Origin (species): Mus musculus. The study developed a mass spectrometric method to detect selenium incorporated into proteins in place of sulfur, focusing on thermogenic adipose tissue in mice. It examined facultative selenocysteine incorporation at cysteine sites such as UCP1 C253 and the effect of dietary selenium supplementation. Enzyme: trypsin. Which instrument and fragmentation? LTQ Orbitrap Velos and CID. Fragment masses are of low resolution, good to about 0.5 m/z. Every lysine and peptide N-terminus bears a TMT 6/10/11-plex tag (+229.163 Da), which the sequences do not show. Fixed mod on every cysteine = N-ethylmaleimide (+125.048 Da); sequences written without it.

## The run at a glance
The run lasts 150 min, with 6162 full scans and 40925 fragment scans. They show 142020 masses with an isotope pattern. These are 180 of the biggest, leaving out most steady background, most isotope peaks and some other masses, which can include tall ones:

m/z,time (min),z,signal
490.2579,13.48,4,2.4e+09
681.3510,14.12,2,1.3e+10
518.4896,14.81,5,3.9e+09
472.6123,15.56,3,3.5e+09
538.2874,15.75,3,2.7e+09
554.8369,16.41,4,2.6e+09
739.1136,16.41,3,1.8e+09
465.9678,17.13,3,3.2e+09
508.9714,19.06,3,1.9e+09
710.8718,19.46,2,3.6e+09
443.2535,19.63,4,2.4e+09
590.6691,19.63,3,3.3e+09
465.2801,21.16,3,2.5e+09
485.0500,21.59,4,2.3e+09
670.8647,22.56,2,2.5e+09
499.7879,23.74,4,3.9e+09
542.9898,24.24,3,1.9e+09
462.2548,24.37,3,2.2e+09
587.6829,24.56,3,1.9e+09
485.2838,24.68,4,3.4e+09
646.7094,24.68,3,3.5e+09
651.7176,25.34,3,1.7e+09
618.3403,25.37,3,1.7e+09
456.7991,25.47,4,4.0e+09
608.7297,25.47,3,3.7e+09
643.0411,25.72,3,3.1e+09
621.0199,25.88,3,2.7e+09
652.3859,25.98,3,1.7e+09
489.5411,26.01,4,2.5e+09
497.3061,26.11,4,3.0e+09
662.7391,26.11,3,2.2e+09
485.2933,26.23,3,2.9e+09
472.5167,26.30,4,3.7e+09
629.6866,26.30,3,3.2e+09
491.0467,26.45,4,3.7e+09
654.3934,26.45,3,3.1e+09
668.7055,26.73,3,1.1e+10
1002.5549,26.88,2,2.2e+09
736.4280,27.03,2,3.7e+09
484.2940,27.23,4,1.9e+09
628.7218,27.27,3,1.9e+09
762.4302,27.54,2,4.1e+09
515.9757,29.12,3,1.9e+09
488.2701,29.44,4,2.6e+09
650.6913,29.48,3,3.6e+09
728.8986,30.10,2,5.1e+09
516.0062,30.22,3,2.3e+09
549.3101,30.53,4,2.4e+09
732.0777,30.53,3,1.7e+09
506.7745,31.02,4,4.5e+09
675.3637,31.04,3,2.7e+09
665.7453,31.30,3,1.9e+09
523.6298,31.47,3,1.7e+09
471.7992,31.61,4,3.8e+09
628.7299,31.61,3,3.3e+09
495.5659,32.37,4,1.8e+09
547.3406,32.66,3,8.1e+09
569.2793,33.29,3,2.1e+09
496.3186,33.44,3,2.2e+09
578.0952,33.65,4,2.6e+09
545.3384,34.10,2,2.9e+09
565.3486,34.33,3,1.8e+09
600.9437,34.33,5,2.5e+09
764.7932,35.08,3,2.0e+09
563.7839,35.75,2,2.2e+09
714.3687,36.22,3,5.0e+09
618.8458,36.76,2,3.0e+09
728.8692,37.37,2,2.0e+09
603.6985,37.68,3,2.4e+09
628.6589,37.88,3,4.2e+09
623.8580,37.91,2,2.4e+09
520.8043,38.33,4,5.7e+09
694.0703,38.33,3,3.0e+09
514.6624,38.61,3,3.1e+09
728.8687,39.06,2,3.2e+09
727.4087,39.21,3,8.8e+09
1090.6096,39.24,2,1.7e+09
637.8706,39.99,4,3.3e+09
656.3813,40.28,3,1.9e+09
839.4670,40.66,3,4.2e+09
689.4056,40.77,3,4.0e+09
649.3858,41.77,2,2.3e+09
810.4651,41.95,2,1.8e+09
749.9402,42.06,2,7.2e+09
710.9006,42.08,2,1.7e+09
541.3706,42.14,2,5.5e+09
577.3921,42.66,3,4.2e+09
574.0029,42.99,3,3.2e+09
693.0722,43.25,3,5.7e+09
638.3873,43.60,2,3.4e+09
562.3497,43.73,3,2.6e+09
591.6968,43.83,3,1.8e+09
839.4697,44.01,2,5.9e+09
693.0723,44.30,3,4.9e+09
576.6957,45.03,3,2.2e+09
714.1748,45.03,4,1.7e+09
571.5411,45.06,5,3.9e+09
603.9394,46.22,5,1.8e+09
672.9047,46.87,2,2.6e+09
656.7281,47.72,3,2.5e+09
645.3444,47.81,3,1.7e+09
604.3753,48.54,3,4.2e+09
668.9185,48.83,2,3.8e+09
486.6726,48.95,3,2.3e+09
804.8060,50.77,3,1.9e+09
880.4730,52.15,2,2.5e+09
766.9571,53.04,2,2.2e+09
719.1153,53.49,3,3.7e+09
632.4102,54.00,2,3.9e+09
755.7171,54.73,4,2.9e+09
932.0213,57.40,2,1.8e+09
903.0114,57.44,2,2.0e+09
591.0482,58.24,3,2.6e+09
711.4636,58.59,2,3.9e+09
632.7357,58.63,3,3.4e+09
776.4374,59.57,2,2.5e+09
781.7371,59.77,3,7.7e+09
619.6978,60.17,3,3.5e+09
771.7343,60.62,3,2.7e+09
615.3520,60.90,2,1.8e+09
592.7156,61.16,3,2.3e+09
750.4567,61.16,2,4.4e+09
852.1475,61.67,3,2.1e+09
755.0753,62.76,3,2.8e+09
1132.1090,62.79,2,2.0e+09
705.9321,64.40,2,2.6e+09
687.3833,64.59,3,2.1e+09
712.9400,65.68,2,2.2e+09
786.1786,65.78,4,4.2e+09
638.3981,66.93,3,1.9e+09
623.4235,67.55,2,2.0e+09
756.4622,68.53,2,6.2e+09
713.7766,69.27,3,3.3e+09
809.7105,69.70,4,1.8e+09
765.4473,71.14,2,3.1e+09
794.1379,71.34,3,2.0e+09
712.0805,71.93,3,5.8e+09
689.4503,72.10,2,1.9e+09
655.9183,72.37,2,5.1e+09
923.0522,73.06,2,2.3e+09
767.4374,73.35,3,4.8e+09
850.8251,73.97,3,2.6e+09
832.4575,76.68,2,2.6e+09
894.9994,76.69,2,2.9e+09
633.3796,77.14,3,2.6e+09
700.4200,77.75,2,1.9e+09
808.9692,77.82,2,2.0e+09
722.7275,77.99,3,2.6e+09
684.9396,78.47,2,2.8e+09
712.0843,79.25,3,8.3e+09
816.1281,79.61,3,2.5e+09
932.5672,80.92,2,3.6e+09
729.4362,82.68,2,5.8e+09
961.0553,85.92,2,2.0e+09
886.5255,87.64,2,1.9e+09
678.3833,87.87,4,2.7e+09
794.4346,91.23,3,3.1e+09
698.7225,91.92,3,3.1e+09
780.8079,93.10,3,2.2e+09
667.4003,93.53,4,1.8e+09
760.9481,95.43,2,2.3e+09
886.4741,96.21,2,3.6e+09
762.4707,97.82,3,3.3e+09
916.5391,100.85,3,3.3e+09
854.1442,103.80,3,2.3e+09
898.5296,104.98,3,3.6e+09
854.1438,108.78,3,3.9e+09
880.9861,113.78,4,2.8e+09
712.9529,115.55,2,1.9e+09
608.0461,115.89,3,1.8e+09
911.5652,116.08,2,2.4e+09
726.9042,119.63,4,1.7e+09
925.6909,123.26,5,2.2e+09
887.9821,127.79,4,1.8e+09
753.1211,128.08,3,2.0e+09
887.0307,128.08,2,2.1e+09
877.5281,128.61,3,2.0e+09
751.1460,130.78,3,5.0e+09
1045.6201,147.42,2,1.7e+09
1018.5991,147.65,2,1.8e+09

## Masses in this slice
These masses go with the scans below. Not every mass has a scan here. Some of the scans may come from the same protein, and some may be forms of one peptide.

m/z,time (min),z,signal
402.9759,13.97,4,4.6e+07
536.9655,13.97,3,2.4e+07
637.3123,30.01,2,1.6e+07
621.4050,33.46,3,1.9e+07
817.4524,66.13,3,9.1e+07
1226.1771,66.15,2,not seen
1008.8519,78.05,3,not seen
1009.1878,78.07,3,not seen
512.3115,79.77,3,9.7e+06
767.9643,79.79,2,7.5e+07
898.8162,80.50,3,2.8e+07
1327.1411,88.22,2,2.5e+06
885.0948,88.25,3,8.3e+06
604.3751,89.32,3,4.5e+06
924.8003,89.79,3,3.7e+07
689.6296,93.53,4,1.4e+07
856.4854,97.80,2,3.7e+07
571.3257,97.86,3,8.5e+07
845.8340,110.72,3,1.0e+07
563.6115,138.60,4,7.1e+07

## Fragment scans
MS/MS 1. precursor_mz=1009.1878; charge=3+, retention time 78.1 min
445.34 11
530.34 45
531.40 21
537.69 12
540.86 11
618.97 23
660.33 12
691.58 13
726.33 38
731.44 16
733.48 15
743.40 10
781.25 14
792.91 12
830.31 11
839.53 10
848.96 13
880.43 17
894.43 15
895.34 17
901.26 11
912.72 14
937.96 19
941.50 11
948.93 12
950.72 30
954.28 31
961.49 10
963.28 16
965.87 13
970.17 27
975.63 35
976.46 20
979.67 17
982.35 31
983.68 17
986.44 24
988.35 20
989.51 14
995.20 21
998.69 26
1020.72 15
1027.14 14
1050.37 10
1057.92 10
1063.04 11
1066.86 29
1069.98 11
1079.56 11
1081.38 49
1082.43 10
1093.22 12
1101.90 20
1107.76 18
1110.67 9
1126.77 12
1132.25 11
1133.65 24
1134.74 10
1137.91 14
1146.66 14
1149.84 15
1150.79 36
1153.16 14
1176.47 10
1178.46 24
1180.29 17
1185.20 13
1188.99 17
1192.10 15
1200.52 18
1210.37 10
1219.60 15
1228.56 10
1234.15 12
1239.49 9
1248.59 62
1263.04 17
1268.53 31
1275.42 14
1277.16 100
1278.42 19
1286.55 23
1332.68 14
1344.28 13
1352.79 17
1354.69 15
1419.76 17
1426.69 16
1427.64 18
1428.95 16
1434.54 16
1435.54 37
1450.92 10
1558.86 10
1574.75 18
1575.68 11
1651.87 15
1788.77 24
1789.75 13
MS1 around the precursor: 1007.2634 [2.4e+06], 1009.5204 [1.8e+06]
Best hit: NEPYLEAACNDVDRWPAPVPGK selected as M+1 [high] or NEPYLEAACN(deam)DVDRWPAPVPGK [very low]
A deamidated peptide is hard to tell from a heavier isotope of the unmodified one.
Source protein: Protein DENND6A (Dennd6a, Q8BH65)
Explained peaks for the leading candidate: b19^2 (1248.59), y3 (530.34), y5 (726.33), b6 (975.63), y14^2 (954.28), b13 (1788.77), y9^2 (618.97), y3 isotope (531.40), b6 isotope (976.46), b11 (1574.75), y7 (894.43), b4 (733.48), y18^2 (1146.66), b13 isotope (1789.75), b11 isotope (1575.68), a2 (445.34), y11 (1450.92)

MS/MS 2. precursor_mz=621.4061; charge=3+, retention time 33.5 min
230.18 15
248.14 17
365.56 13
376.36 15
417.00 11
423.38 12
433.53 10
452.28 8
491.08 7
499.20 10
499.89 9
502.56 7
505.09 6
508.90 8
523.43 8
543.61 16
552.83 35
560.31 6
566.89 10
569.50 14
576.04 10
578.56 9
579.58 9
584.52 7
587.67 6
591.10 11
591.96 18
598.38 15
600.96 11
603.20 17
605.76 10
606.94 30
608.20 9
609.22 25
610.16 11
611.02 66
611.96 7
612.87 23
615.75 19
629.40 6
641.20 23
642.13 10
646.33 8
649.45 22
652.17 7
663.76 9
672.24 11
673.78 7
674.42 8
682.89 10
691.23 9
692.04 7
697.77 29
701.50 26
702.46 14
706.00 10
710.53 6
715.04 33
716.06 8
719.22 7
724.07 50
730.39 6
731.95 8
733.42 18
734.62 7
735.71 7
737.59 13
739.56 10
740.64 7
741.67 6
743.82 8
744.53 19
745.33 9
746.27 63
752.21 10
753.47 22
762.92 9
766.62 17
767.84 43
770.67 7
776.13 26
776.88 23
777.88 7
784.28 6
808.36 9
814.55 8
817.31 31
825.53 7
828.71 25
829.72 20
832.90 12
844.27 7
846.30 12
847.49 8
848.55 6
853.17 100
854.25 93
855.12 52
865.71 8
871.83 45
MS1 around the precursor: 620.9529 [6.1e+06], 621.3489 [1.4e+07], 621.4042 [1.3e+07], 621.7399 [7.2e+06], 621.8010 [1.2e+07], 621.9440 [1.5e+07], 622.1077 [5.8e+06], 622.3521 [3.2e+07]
Best hit: VSTEVTLAVKK [very high]
Source protein: Phosphatidylinositol-3-phosphatase SAC1 (Sacm1l, Q9EP69)
Explained peaks: y9^2 (724.07), y10^2 (767.84), y7^2 (609.22), y2 (733.42), y1 (376.36), b4 (646.33), y5^2 (508.90), y3-18 (814.55), y2 isotope (734.62)

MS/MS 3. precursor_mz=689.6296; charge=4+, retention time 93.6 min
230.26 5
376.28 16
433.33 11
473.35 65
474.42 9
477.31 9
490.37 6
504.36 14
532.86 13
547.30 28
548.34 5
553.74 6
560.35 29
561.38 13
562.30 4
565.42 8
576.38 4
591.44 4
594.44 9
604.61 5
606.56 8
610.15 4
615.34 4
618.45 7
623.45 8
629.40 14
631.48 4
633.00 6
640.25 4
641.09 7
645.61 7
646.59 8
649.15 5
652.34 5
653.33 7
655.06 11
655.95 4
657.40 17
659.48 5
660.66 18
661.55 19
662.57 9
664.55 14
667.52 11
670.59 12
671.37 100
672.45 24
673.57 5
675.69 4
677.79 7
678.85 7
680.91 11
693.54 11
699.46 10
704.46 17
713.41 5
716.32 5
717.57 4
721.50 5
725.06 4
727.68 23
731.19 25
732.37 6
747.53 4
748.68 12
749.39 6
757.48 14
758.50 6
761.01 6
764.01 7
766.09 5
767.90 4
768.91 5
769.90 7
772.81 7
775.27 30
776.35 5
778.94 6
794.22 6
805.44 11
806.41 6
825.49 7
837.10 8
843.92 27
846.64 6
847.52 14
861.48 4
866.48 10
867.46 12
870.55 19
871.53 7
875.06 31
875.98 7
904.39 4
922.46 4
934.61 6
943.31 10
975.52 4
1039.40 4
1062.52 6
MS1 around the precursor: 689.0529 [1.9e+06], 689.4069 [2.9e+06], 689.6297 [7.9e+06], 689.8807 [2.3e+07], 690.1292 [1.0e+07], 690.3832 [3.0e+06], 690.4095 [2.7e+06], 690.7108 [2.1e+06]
Best hit: FALPVLHGFITMHSCSINGK [very high]
Source protein: Phosphatidylinositol-3-phosphatase SAC1 (Sacm1l, Q9EP69)
Explained peaks: y13^2 (875.06), y3 (547.30), b6 (870.55), b11-18^2 (704.46), y1 (376.28), b13^2 (847.52), b7^2 (504.36), b5 (757.48), b8^2 (532.86), y2 (433.33), b9^2 (606.56), b6 isotope (871.53), b12^2 (778.94), b5 isotope (758.50), y7 (1062.52), y10^2 (716.32), b11^2 (713.41), y3 isotope (548.34), y6 (975.52), y5 (747.53)

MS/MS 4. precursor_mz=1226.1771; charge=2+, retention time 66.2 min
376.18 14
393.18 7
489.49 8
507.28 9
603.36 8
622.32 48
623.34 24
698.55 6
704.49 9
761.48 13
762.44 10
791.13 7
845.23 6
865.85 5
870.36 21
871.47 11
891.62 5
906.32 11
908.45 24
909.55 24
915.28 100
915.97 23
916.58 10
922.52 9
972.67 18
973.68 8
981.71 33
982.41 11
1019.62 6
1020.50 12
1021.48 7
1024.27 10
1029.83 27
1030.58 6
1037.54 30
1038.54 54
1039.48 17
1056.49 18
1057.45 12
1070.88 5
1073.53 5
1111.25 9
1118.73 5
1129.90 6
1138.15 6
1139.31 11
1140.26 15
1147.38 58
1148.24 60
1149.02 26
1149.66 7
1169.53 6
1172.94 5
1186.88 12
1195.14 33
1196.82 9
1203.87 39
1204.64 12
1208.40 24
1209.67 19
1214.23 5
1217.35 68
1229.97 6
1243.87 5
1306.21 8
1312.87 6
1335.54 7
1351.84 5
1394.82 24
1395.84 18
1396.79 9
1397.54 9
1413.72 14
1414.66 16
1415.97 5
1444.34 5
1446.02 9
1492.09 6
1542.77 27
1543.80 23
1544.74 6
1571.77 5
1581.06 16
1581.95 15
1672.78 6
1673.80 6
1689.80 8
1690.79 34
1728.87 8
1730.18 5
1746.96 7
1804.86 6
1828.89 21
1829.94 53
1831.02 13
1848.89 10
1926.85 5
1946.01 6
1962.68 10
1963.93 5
Best hit: YNDTFWKEFGTNIK selected as M+1 [very high]
Source protein: Endoplasmin (Hsp90b1, P08113)
Explained peaks: y11^2 (915.28), b11-18 (1829.94), b3 (622.32), b12^2 (981.71), y7 (1037.54), b8 (1542.77), y8 (1394.82), y6 (908.45), b3 isotope (623.34), b8 isotope (1543.80), y11 (1828.89), b5 (870.36), b6 (1056.49), y8 isotope (1395.84), y12^2 (972.67), b7 (1413.72), y1 (376.18), y5 (761.48), b11-18 isotope (1831.02), b6 isotope (1057.45), y7-17 or y13-18^2 (1020.50), b5 isotope (871.47), b2 (507.28), y4 (704.49), y3 (603.36), b10-18 (1728.87), y2 (489.49), b9 (1689.80), b1 (393.18), y9^2 (791.13), b10 (1746.96), y7-18 (1019.62), b9-17 (1672.78), b9-17 isotope (1673.80)

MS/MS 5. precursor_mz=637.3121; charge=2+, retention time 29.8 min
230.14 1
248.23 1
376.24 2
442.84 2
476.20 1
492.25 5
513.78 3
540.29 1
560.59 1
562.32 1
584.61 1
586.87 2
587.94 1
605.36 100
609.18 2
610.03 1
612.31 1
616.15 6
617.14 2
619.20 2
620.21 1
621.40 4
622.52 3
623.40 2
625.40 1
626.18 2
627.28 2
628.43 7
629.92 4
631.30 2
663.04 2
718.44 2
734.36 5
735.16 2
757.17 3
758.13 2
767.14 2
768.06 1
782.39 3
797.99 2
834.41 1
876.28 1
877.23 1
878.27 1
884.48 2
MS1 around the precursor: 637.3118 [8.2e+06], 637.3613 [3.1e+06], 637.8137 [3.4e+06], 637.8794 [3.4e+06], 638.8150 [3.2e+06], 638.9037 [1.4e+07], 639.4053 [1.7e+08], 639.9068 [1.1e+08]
Best hit: FDIEM(ox)SMR [low] or FDIEMSM(ox)R [very low]
The peaks do not settle the modification site.
Source protein: Neurolysin, mitochondrial (Nln, Q91YP2)
Explained peaks for the leading candidate: b3 (605.36), precursor-18^2 (628.43), b4 (734.36), b2 (492.25), y6 (782.39)

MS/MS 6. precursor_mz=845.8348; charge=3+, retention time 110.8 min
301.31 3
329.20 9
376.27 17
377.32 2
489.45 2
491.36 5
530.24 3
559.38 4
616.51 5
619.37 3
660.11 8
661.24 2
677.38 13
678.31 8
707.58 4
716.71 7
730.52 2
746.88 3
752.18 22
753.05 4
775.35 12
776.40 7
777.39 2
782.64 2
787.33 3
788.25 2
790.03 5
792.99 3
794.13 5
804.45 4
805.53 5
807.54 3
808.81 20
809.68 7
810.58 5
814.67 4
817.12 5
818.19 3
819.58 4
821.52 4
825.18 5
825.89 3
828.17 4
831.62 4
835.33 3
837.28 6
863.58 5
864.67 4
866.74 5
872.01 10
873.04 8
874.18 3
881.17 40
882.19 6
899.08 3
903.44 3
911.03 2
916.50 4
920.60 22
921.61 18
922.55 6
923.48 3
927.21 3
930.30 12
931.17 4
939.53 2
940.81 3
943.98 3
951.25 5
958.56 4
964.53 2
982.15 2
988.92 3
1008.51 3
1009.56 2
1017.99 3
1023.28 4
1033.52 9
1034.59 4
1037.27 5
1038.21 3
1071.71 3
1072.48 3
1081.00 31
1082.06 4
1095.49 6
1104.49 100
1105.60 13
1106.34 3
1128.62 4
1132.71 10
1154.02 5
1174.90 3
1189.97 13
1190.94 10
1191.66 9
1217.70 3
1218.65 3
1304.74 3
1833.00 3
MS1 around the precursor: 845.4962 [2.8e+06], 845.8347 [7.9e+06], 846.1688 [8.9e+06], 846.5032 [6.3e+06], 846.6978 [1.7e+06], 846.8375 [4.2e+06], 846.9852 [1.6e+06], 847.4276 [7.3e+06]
Best hit: VPFSDKVSLALGSVWDK [very high]
Source protein: Glucosidase II alpha-subunit (Q9R1N7)
Explained peaks: y8 or y16^2 (1104.49), y12^2 (881.17), b16^2 (1081.00), y6 (920.60), b10^2 (752.18), b11^2 (808.81), y1 (376.27), y3 (677.38), b5 (775.35), b14^2 (930.30), b6 (1132.71), b1 (329.20), y7 (1033.52), b8^2 (660.11), y2 (491.36), y5 (863.58), y7 isotope (1034.59), y9 (1217.70), y10 (1304.74), y6-17 (903.44), y14^2 (982.15), y1 isotope (377.32)

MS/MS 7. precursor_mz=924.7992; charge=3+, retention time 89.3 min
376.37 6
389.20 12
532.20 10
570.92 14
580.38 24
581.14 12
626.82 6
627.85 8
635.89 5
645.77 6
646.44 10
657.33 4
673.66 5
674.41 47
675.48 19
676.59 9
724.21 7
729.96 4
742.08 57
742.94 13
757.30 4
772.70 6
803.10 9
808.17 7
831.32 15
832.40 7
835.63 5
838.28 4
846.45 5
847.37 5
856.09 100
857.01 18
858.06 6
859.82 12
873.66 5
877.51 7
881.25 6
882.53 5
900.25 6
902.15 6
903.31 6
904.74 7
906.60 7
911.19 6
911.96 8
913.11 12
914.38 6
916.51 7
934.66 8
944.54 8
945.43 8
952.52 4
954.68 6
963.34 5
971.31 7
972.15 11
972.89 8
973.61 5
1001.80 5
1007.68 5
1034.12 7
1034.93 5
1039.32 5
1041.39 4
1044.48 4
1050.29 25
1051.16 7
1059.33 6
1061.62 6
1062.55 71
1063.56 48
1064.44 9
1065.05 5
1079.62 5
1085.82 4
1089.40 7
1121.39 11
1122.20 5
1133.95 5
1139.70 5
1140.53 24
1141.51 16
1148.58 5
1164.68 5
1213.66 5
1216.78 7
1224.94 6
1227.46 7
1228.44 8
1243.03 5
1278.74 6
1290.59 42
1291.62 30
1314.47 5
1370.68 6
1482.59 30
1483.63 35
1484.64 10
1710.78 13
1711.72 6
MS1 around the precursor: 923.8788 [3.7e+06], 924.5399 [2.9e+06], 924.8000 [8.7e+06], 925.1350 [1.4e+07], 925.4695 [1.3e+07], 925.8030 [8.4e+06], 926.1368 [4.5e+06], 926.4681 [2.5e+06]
Best hit: VMTIPYQPMPASSPVICAGGQDR [very high]
Source protein: Poly(rC)-binding protein 1 (Pcbp1, P60335)
Explained peaks: y16^2 (856.09), b7 (1062.55), y14^2 (742.08), b7 isotope (1063.56), b4 (674.41), b9 or b22-18^2 (1290.59), y14 isotope (1483.63), y14 (1482.59), y19^2 (1050.29), y10 (1140.53), b8^2 (580.38), b4 isotope (675.48), y10 isotope (1141.51), y7 (831.32), y10^2 (570.92), y16 (1710.78), b18^2 (1121.39), y5 (532.20), a4 (646.44), y8 (944.54), y7 isotope (832.40), b6-18 (916.51), y16 isotope (1711.72), b10-17 (1370.68), b11^2 (729.96)

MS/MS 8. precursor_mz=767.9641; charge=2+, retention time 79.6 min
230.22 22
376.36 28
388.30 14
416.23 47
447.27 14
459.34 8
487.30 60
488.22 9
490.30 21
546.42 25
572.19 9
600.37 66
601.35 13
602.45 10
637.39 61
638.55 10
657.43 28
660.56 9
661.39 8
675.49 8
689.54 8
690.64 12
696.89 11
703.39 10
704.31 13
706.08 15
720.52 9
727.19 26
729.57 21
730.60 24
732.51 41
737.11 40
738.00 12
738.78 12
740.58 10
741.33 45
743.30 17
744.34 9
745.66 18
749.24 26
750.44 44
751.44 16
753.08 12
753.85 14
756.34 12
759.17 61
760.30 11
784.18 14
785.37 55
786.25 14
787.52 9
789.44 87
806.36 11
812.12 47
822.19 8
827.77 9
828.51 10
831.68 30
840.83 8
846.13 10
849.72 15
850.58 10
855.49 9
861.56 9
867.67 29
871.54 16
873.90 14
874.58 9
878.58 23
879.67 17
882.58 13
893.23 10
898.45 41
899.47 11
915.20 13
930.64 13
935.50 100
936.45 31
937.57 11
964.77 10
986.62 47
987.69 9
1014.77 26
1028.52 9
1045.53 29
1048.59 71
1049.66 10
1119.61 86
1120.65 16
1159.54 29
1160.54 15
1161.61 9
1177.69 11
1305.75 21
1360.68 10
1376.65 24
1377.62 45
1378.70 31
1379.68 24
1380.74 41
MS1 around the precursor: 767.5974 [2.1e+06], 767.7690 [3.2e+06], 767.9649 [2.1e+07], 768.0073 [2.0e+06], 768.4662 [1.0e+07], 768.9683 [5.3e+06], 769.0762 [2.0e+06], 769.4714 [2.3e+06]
Best hit: WALGQIFNK [very high]
Source protein: Alpha-1,3-mannosyl-glycoprotein 2-beta-N-acetylglucosaminyltransferase (Mgat1, P27808)
Explained peaks: y6 (935.50), y8 (1119.61), y7 (1048.59), b3 (600.37), precursor-18^2 (759.17), y3 (637.39), b2 (487.30), b5 (785.37), b1 (416.23), y4 (750.44), b6 (898.45), y6 isotope (936.45), b8 (1159.54), b7 (1045.53), y1 (376.36), b4 (657.43), y5 (878.58), y2 (490.30), y5 isotope (879.67), y8 isotope (1120.65), y4 isotope (751.44), b8 isotope (1160.54), a1 (388.30), b5 isotope (786.25), b3 isotope (601.35), b6 isotope (899.47), y3 isotope (638.55), y7 isotope (1049.66), b2 isotope (488.22), b7-17 (1028.52), a2 (459.34)

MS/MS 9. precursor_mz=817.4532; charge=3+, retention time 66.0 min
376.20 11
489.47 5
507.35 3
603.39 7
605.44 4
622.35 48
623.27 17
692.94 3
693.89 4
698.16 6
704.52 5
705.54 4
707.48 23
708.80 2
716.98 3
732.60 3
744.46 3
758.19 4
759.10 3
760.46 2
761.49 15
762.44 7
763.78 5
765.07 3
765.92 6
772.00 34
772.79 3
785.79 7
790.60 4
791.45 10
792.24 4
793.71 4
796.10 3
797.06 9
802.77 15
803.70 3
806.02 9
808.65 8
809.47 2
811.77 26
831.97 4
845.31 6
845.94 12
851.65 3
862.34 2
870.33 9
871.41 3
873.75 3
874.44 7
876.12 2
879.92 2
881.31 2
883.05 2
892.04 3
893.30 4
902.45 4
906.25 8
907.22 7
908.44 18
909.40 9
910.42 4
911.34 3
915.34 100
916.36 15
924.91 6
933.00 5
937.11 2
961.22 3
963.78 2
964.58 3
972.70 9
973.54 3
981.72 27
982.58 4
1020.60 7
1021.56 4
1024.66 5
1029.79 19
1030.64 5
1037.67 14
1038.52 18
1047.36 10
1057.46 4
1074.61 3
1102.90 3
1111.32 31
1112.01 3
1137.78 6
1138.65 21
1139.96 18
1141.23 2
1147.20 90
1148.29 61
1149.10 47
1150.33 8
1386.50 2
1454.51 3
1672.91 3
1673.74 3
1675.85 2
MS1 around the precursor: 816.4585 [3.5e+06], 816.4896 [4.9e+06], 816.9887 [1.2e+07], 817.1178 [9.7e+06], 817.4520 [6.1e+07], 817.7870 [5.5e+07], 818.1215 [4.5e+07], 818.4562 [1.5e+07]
Best hit: YNDTFWKEFGTNIK [very high]
Source protein: Endoplasmin (Hsp90b1, P08113)
Explained peaks: y11^2 (915.34), b3 (622.35), b8^2 (772.00), b12^2 (981.72), precursor-18^3 (811.77), b7^2 (707.48), y13^2 (1029.79), y6 (908.44), b6-18 or b13^2 (1038.52), b3 isotope (623.27), y5 (761.49), y7 (1037.67), b9^2 (845.94), y1 (376.20), y9^2 (791.45), y6 isotope (909.40), b5 (870.33), y12^2 or b12-18^2 (972.70), y11-18^2 (906.25), y5 isotope (762.44), y3 (603.39), y2 (489.47), y4 (704.52), b2 (507.35), b5 isotope (871.41), y5-17 (744.46)

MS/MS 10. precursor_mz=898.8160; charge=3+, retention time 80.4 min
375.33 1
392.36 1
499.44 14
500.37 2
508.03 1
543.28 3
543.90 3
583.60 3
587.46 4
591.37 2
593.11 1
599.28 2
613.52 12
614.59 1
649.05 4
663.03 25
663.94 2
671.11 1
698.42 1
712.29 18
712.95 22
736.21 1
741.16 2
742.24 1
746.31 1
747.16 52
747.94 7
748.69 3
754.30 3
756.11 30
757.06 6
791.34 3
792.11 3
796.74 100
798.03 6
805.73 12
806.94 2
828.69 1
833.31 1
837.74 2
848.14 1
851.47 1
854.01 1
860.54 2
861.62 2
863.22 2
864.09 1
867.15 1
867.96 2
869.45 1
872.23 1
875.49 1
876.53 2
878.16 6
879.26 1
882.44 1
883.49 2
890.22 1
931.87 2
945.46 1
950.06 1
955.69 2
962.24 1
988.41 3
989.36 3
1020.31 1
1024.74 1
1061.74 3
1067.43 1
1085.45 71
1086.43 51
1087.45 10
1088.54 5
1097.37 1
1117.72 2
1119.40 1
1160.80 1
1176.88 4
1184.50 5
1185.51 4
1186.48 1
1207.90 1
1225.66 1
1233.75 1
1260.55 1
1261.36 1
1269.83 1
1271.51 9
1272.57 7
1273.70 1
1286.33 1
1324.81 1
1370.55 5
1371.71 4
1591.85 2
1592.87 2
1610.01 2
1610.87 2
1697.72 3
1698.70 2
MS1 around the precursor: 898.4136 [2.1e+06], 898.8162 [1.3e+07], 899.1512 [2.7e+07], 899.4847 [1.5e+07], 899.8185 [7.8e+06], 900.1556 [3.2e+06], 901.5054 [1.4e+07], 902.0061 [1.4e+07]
Best hit: KPVVDCVVSVPSFYTDAER [very high]
Source protein: Heat shock 70 kDa protein 4 (Hspa4, Q61316)
Explained peaks: y9 (1085.45), b9-18^2 (747.16), y9 isotope (1086.43), b9^2 (756.11), b7^2 (663.03), b8^2 (712.29), b5^2 (499.44), b6^2 (613.52), b10^2 (805.73), y11 (1271.51), y11 isotope (1272.57), y10 (1184.50), y12 (1370.55), y12 isotope (1371.71), b1 (587.46), y10 isotope (1185.51), y8 (988.41), y9^2 (543.28), y6 (754.30), y14 (1697.72), y14 isotope (1698.70)

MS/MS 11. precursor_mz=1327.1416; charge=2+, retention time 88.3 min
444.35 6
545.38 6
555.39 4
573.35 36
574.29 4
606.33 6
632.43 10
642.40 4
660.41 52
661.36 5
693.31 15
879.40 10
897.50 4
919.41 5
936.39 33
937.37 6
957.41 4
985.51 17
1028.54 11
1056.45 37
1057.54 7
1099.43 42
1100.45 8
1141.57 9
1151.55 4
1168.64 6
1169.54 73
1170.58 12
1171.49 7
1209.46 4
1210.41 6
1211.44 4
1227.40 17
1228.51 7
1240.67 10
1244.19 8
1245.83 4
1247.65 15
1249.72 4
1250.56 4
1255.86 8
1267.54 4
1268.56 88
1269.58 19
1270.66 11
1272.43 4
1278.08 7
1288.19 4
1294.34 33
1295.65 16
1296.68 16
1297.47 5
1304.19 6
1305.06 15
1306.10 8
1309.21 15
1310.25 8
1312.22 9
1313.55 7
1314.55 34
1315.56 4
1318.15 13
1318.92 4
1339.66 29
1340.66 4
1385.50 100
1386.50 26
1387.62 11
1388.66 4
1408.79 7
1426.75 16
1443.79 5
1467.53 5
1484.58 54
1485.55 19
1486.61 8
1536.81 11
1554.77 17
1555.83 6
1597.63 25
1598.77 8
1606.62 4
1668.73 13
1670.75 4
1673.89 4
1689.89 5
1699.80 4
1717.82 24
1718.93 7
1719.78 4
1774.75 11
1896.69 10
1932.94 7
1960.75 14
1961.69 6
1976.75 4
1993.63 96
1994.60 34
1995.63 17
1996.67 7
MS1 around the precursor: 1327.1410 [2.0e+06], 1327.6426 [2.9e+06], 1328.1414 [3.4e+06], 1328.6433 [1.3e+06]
Best hit: LTESPCALVASQYGWSGNMER [very high]
Source protein: Endoplasmin (Hsp90b1, P08113)
Explained peaks: y12 (1385.50), b9 (1268.56), b8 (1169.54), y13 (1484.58), b4 (660.41), y9 (1099.43), b7 (1056.45), b3 (573.35), y11 (1314.55), y8 (936.39), b10 (1339.66), y12 isotope (1386.50), y14 (1597.63), b13 (1717.82), y13 isotope (1485.55), b9 isotope (1269.58), y10 (1227.40), b6 (985.51), b12 (1554.77), b11 (1426.75), y6 (693.31), y15 (1668.73), precursor-18^2 (1318.15), b8 isotope (1170.58), b12-18 (1536.81), b14 (1774.75), a7 (1028.54), a9 (1240.67), y16 (1896.69), y7 (879.40), a4 (632.43), a8 (1141.57), y9 isotope (1100.45), y14 isotope (1598.77), a15 (1932.94), b13 isotope (1718.93), b11-18 (1408.79), y10 isotope (1228.51), b7 isotope (1057.54), b12 isotope (1555.83), a3 (545.38), b2 (444.35), y5 (606.33), y10-17 (1210.41), y8 isotope (937.37), b4 isotope (661.36), y13-17 (1467.53), y8-17 (919.41), a13 (1689.89), a6 (957.41), b3-18 (555.39), y17-17 (1976.75), y11 isotope (1315.56), y10-17 isotope (1211.44), y10-18 (1209.46), b13-18 (1699.80), b8-18 (1151.55), b3 isotope (574.29), b10 isotope (1340.66), b4-18 (642.40), b9-18 (1250.56)

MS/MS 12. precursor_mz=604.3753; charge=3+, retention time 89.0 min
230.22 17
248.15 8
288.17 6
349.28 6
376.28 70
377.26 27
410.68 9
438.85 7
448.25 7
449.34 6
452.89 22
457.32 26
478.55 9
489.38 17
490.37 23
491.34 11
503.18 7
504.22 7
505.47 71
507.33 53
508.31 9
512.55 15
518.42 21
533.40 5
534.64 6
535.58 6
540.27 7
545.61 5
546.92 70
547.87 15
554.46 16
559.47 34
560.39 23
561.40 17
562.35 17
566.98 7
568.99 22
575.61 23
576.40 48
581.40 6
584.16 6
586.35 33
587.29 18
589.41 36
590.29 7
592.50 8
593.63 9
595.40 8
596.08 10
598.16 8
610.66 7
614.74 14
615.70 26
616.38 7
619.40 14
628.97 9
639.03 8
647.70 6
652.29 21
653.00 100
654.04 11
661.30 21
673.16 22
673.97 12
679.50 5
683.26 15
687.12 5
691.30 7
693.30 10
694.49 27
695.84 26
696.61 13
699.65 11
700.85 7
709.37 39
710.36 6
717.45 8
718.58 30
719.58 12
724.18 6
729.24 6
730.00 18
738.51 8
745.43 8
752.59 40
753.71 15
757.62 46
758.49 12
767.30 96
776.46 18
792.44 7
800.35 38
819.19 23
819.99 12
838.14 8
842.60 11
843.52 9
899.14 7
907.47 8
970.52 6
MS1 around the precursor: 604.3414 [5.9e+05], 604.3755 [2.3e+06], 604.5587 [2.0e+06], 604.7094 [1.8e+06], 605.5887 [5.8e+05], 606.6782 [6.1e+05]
Best hit: TLHLPIMGLVMK [very high]
Source protein: Protein DENND6A (Dennd6a, Q8BH65)
Explained peaks: b10^2 (653.00), b8^2 (546.92), y1 (376.28), y2 (507.33), y8^2 (559.47), b11^2 (718.58), b4 (694.49), b6^2 (452.89), b7^2 (518.42), y5 (776.46), y2 isotope (508.31), y6 (907.47), b3 (581.40)

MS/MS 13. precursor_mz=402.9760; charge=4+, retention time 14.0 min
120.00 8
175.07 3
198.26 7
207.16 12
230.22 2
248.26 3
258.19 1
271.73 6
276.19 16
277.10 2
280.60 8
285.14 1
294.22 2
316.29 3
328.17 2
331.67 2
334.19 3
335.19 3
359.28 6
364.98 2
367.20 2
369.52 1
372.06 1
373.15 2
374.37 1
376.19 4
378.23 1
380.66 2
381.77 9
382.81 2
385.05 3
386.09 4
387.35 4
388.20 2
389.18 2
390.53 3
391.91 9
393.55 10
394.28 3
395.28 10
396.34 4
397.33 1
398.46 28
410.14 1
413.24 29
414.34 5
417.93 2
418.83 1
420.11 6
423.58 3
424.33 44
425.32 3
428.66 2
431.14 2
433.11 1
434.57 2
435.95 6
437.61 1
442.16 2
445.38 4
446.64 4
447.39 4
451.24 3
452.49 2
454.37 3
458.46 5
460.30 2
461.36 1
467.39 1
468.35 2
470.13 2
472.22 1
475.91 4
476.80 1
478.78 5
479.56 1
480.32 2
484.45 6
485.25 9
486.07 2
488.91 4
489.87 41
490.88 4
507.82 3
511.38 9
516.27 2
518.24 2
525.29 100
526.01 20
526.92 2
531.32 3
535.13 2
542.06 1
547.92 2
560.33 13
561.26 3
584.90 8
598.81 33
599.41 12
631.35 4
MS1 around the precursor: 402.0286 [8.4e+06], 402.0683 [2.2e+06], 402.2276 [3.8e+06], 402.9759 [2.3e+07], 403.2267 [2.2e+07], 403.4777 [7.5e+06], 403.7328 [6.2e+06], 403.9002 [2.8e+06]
Best hit: KMEMAFHTR [very high]
Source protein: Neurolysin, mitochondrial (Nln, Q91YP2)
Explained peaks: b5^2 (525.29), b3^2 (424.33), b4^2 (489.87), b6^2 (598.81), y3 (413.24), precursor-18^4 (398.46), y2 (276.19), y4 (560.33), y3^2 (207.16), y3-18 (395.28), y6^2 (381.77), immonium F (120.00), y3 isotope (414.34), y5 (631.35), y1 (175.07), y4 isotope (561.26)

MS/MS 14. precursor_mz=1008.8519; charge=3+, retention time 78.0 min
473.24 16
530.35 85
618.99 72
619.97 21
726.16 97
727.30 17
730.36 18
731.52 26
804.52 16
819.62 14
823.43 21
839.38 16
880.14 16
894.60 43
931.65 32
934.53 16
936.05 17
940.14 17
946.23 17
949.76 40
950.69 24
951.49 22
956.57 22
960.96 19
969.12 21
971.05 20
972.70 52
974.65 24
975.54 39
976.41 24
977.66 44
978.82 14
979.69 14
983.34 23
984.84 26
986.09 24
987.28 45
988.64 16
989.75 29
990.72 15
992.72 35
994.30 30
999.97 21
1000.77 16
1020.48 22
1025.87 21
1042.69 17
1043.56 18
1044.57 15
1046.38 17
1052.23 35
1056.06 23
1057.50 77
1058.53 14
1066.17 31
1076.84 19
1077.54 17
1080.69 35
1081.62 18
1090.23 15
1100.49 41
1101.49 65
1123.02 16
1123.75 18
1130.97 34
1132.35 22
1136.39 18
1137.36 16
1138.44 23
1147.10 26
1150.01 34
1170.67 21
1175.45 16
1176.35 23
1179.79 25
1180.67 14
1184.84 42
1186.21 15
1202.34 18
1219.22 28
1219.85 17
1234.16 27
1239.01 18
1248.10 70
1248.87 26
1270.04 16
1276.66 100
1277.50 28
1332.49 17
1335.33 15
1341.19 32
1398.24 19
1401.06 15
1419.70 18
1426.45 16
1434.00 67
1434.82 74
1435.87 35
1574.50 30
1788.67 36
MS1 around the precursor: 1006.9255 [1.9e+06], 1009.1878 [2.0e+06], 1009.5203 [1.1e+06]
Best hit: NEPYLEAACNDVDRWPAPVPGK [very high]
Source protein: Protein DENND6A (Dennd6a, Q8BH65)
Explained peaks: y20^2 (1276.66), y11^2 (726.16), y3 (530.35), y9^2 (618.99), b19^2 (1248.10), y7 (894.60), b6 (975.54), b13 (1788.67), y8 (1080.69), b17^2 (1150.01), y21^2 (1341.19), b15^2 (1066.17), b6 isotope (976.41), y16^2 (1025.87), y8 isotope (1081.62), b2 (473.24), y17^2 (1090.23)

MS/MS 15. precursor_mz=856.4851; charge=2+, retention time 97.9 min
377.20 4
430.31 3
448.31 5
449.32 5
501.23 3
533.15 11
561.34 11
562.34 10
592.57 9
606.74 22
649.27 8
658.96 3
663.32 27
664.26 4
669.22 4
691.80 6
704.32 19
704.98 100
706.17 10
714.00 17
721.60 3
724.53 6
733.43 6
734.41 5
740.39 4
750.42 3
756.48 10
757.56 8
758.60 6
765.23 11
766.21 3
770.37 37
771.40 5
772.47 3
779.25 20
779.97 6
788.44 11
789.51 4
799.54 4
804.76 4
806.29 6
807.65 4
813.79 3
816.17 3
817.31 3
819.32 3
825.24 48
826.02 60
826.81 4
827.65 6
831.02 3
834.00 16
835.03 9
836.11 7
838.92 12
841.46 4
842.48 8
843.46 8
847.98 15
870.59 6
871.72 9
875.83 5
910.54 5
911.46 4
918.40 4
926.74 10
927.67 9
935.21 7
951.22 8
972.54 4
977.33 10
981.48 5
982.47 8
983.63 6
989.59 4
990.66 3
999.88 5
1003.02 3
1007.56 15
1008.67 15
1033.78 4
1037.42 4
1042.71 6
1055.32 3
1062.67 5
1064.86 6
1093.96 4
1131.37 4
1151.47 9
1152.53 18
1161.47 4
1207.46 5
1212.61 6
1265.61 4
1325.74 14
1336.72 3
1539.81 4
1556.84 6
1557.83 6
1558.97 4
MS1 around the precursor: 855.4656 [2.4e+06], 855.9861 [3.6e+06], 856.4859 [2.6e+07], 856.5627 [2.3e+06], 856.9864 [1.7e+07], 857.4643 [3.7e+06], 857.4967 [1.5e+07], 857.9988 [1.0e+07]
Best hit: FALPVLHGFITMH [very high]
Source protein: Phosphatidylinositol-3-phosphatase SAC1 (Sacm1l, Q9EP69)
Explained peaks: y6 (704.98), b7 (1007.56), b3 (561.34), a3 or b8^2 (533.15), y6 isotope (706.17), y10 (1151.47), y7 (842.48), b6 (870.59), b12 isotope (1557.83), b12 (1556.84), b2 (448.31), b1 (377.20), b7-18 (989.59), b2-18 (430.31), y4 (501.23)

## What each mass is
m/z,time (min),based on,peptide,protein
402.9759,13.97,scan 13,KMEMAFHTR,Nln
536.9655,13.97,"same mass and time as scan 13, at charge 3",KMEMAFHTR,Nln
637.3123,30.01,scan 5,FDIEM(ox)SMR (site uncertain),Nln
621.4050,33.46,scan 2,VSTEVTLAVKK,Sacm1l
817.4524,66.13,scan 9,YNDTFWKEFGTNIK,Hsp90b1
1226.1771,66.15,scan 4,YNDTFWKEFGTNIK selected as M+1,Hsp90b1
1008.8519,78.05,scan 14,NEPYLEAACNDVDRWPAPVPGK,Dennd6a
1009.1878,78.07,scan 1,NEPYLEAACNDVDRWPAPVPGK selected as M+1,Dennd6a
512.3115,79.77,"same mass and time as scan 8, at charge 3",WALGQIFNK,Mgat1
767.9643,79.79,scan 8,WALGQIFNK,Mgat1
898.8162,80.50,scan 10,KPVVDCVVSVPSFYTDAER,Hspa4
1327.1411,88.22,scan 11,LTESPCALVASQYGWSGNMER,Hsp90b1
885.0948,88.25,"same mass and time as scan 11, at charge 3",LTESPCALVASQYGWSGNMER,Hsp90b1
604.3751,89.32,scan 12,TLHLPIMGLVMK,Dennd6a
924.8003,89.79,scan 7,VMTIPYQPMPASSPVICAGGQDR,Pcbp1
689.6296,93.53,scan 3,FALPVLHGFITMHSCSINGK,Sacm1l
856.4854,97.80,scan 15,FALPVLHGFITMH,Sacm1l
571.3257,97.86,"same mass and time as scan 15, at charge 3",FALPVLHGFITMH,Sacm1l
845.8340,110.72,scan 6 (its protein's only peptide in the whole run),VPFSDKVSLALGSVWDK,Glucosidase II alpha-subunit (Q9R1N7) (rests on one peptide)
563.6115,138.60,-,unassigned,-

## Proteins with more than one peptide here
- Scans 1, 12 and 14: 2 peptides of Protein DENND6A (Dennd6a, Q8BH65). These scans cover residues 197-230 of its 605 residues.
- Scans 2, 3 and 15: 3 peptides of Phosphatidylinositol-3-phosphatase SAC1 (Sacm1l, Q9EP69). These scans cover residues 36-46 and 185-204 of its 587 residues.
- Scans 4, 9 and 11: 2 peptides of Endoplasmin (Hsp90b1, P08113). These scans cover residues 480-493 and 640-660 of its 802 residues.
- Scans 5 and 13: 2 peptides of Neurolysin, mitochondrial (Nln, Q91YP2). These scans cover residues 132-139 and 263-271 of its 704 residues.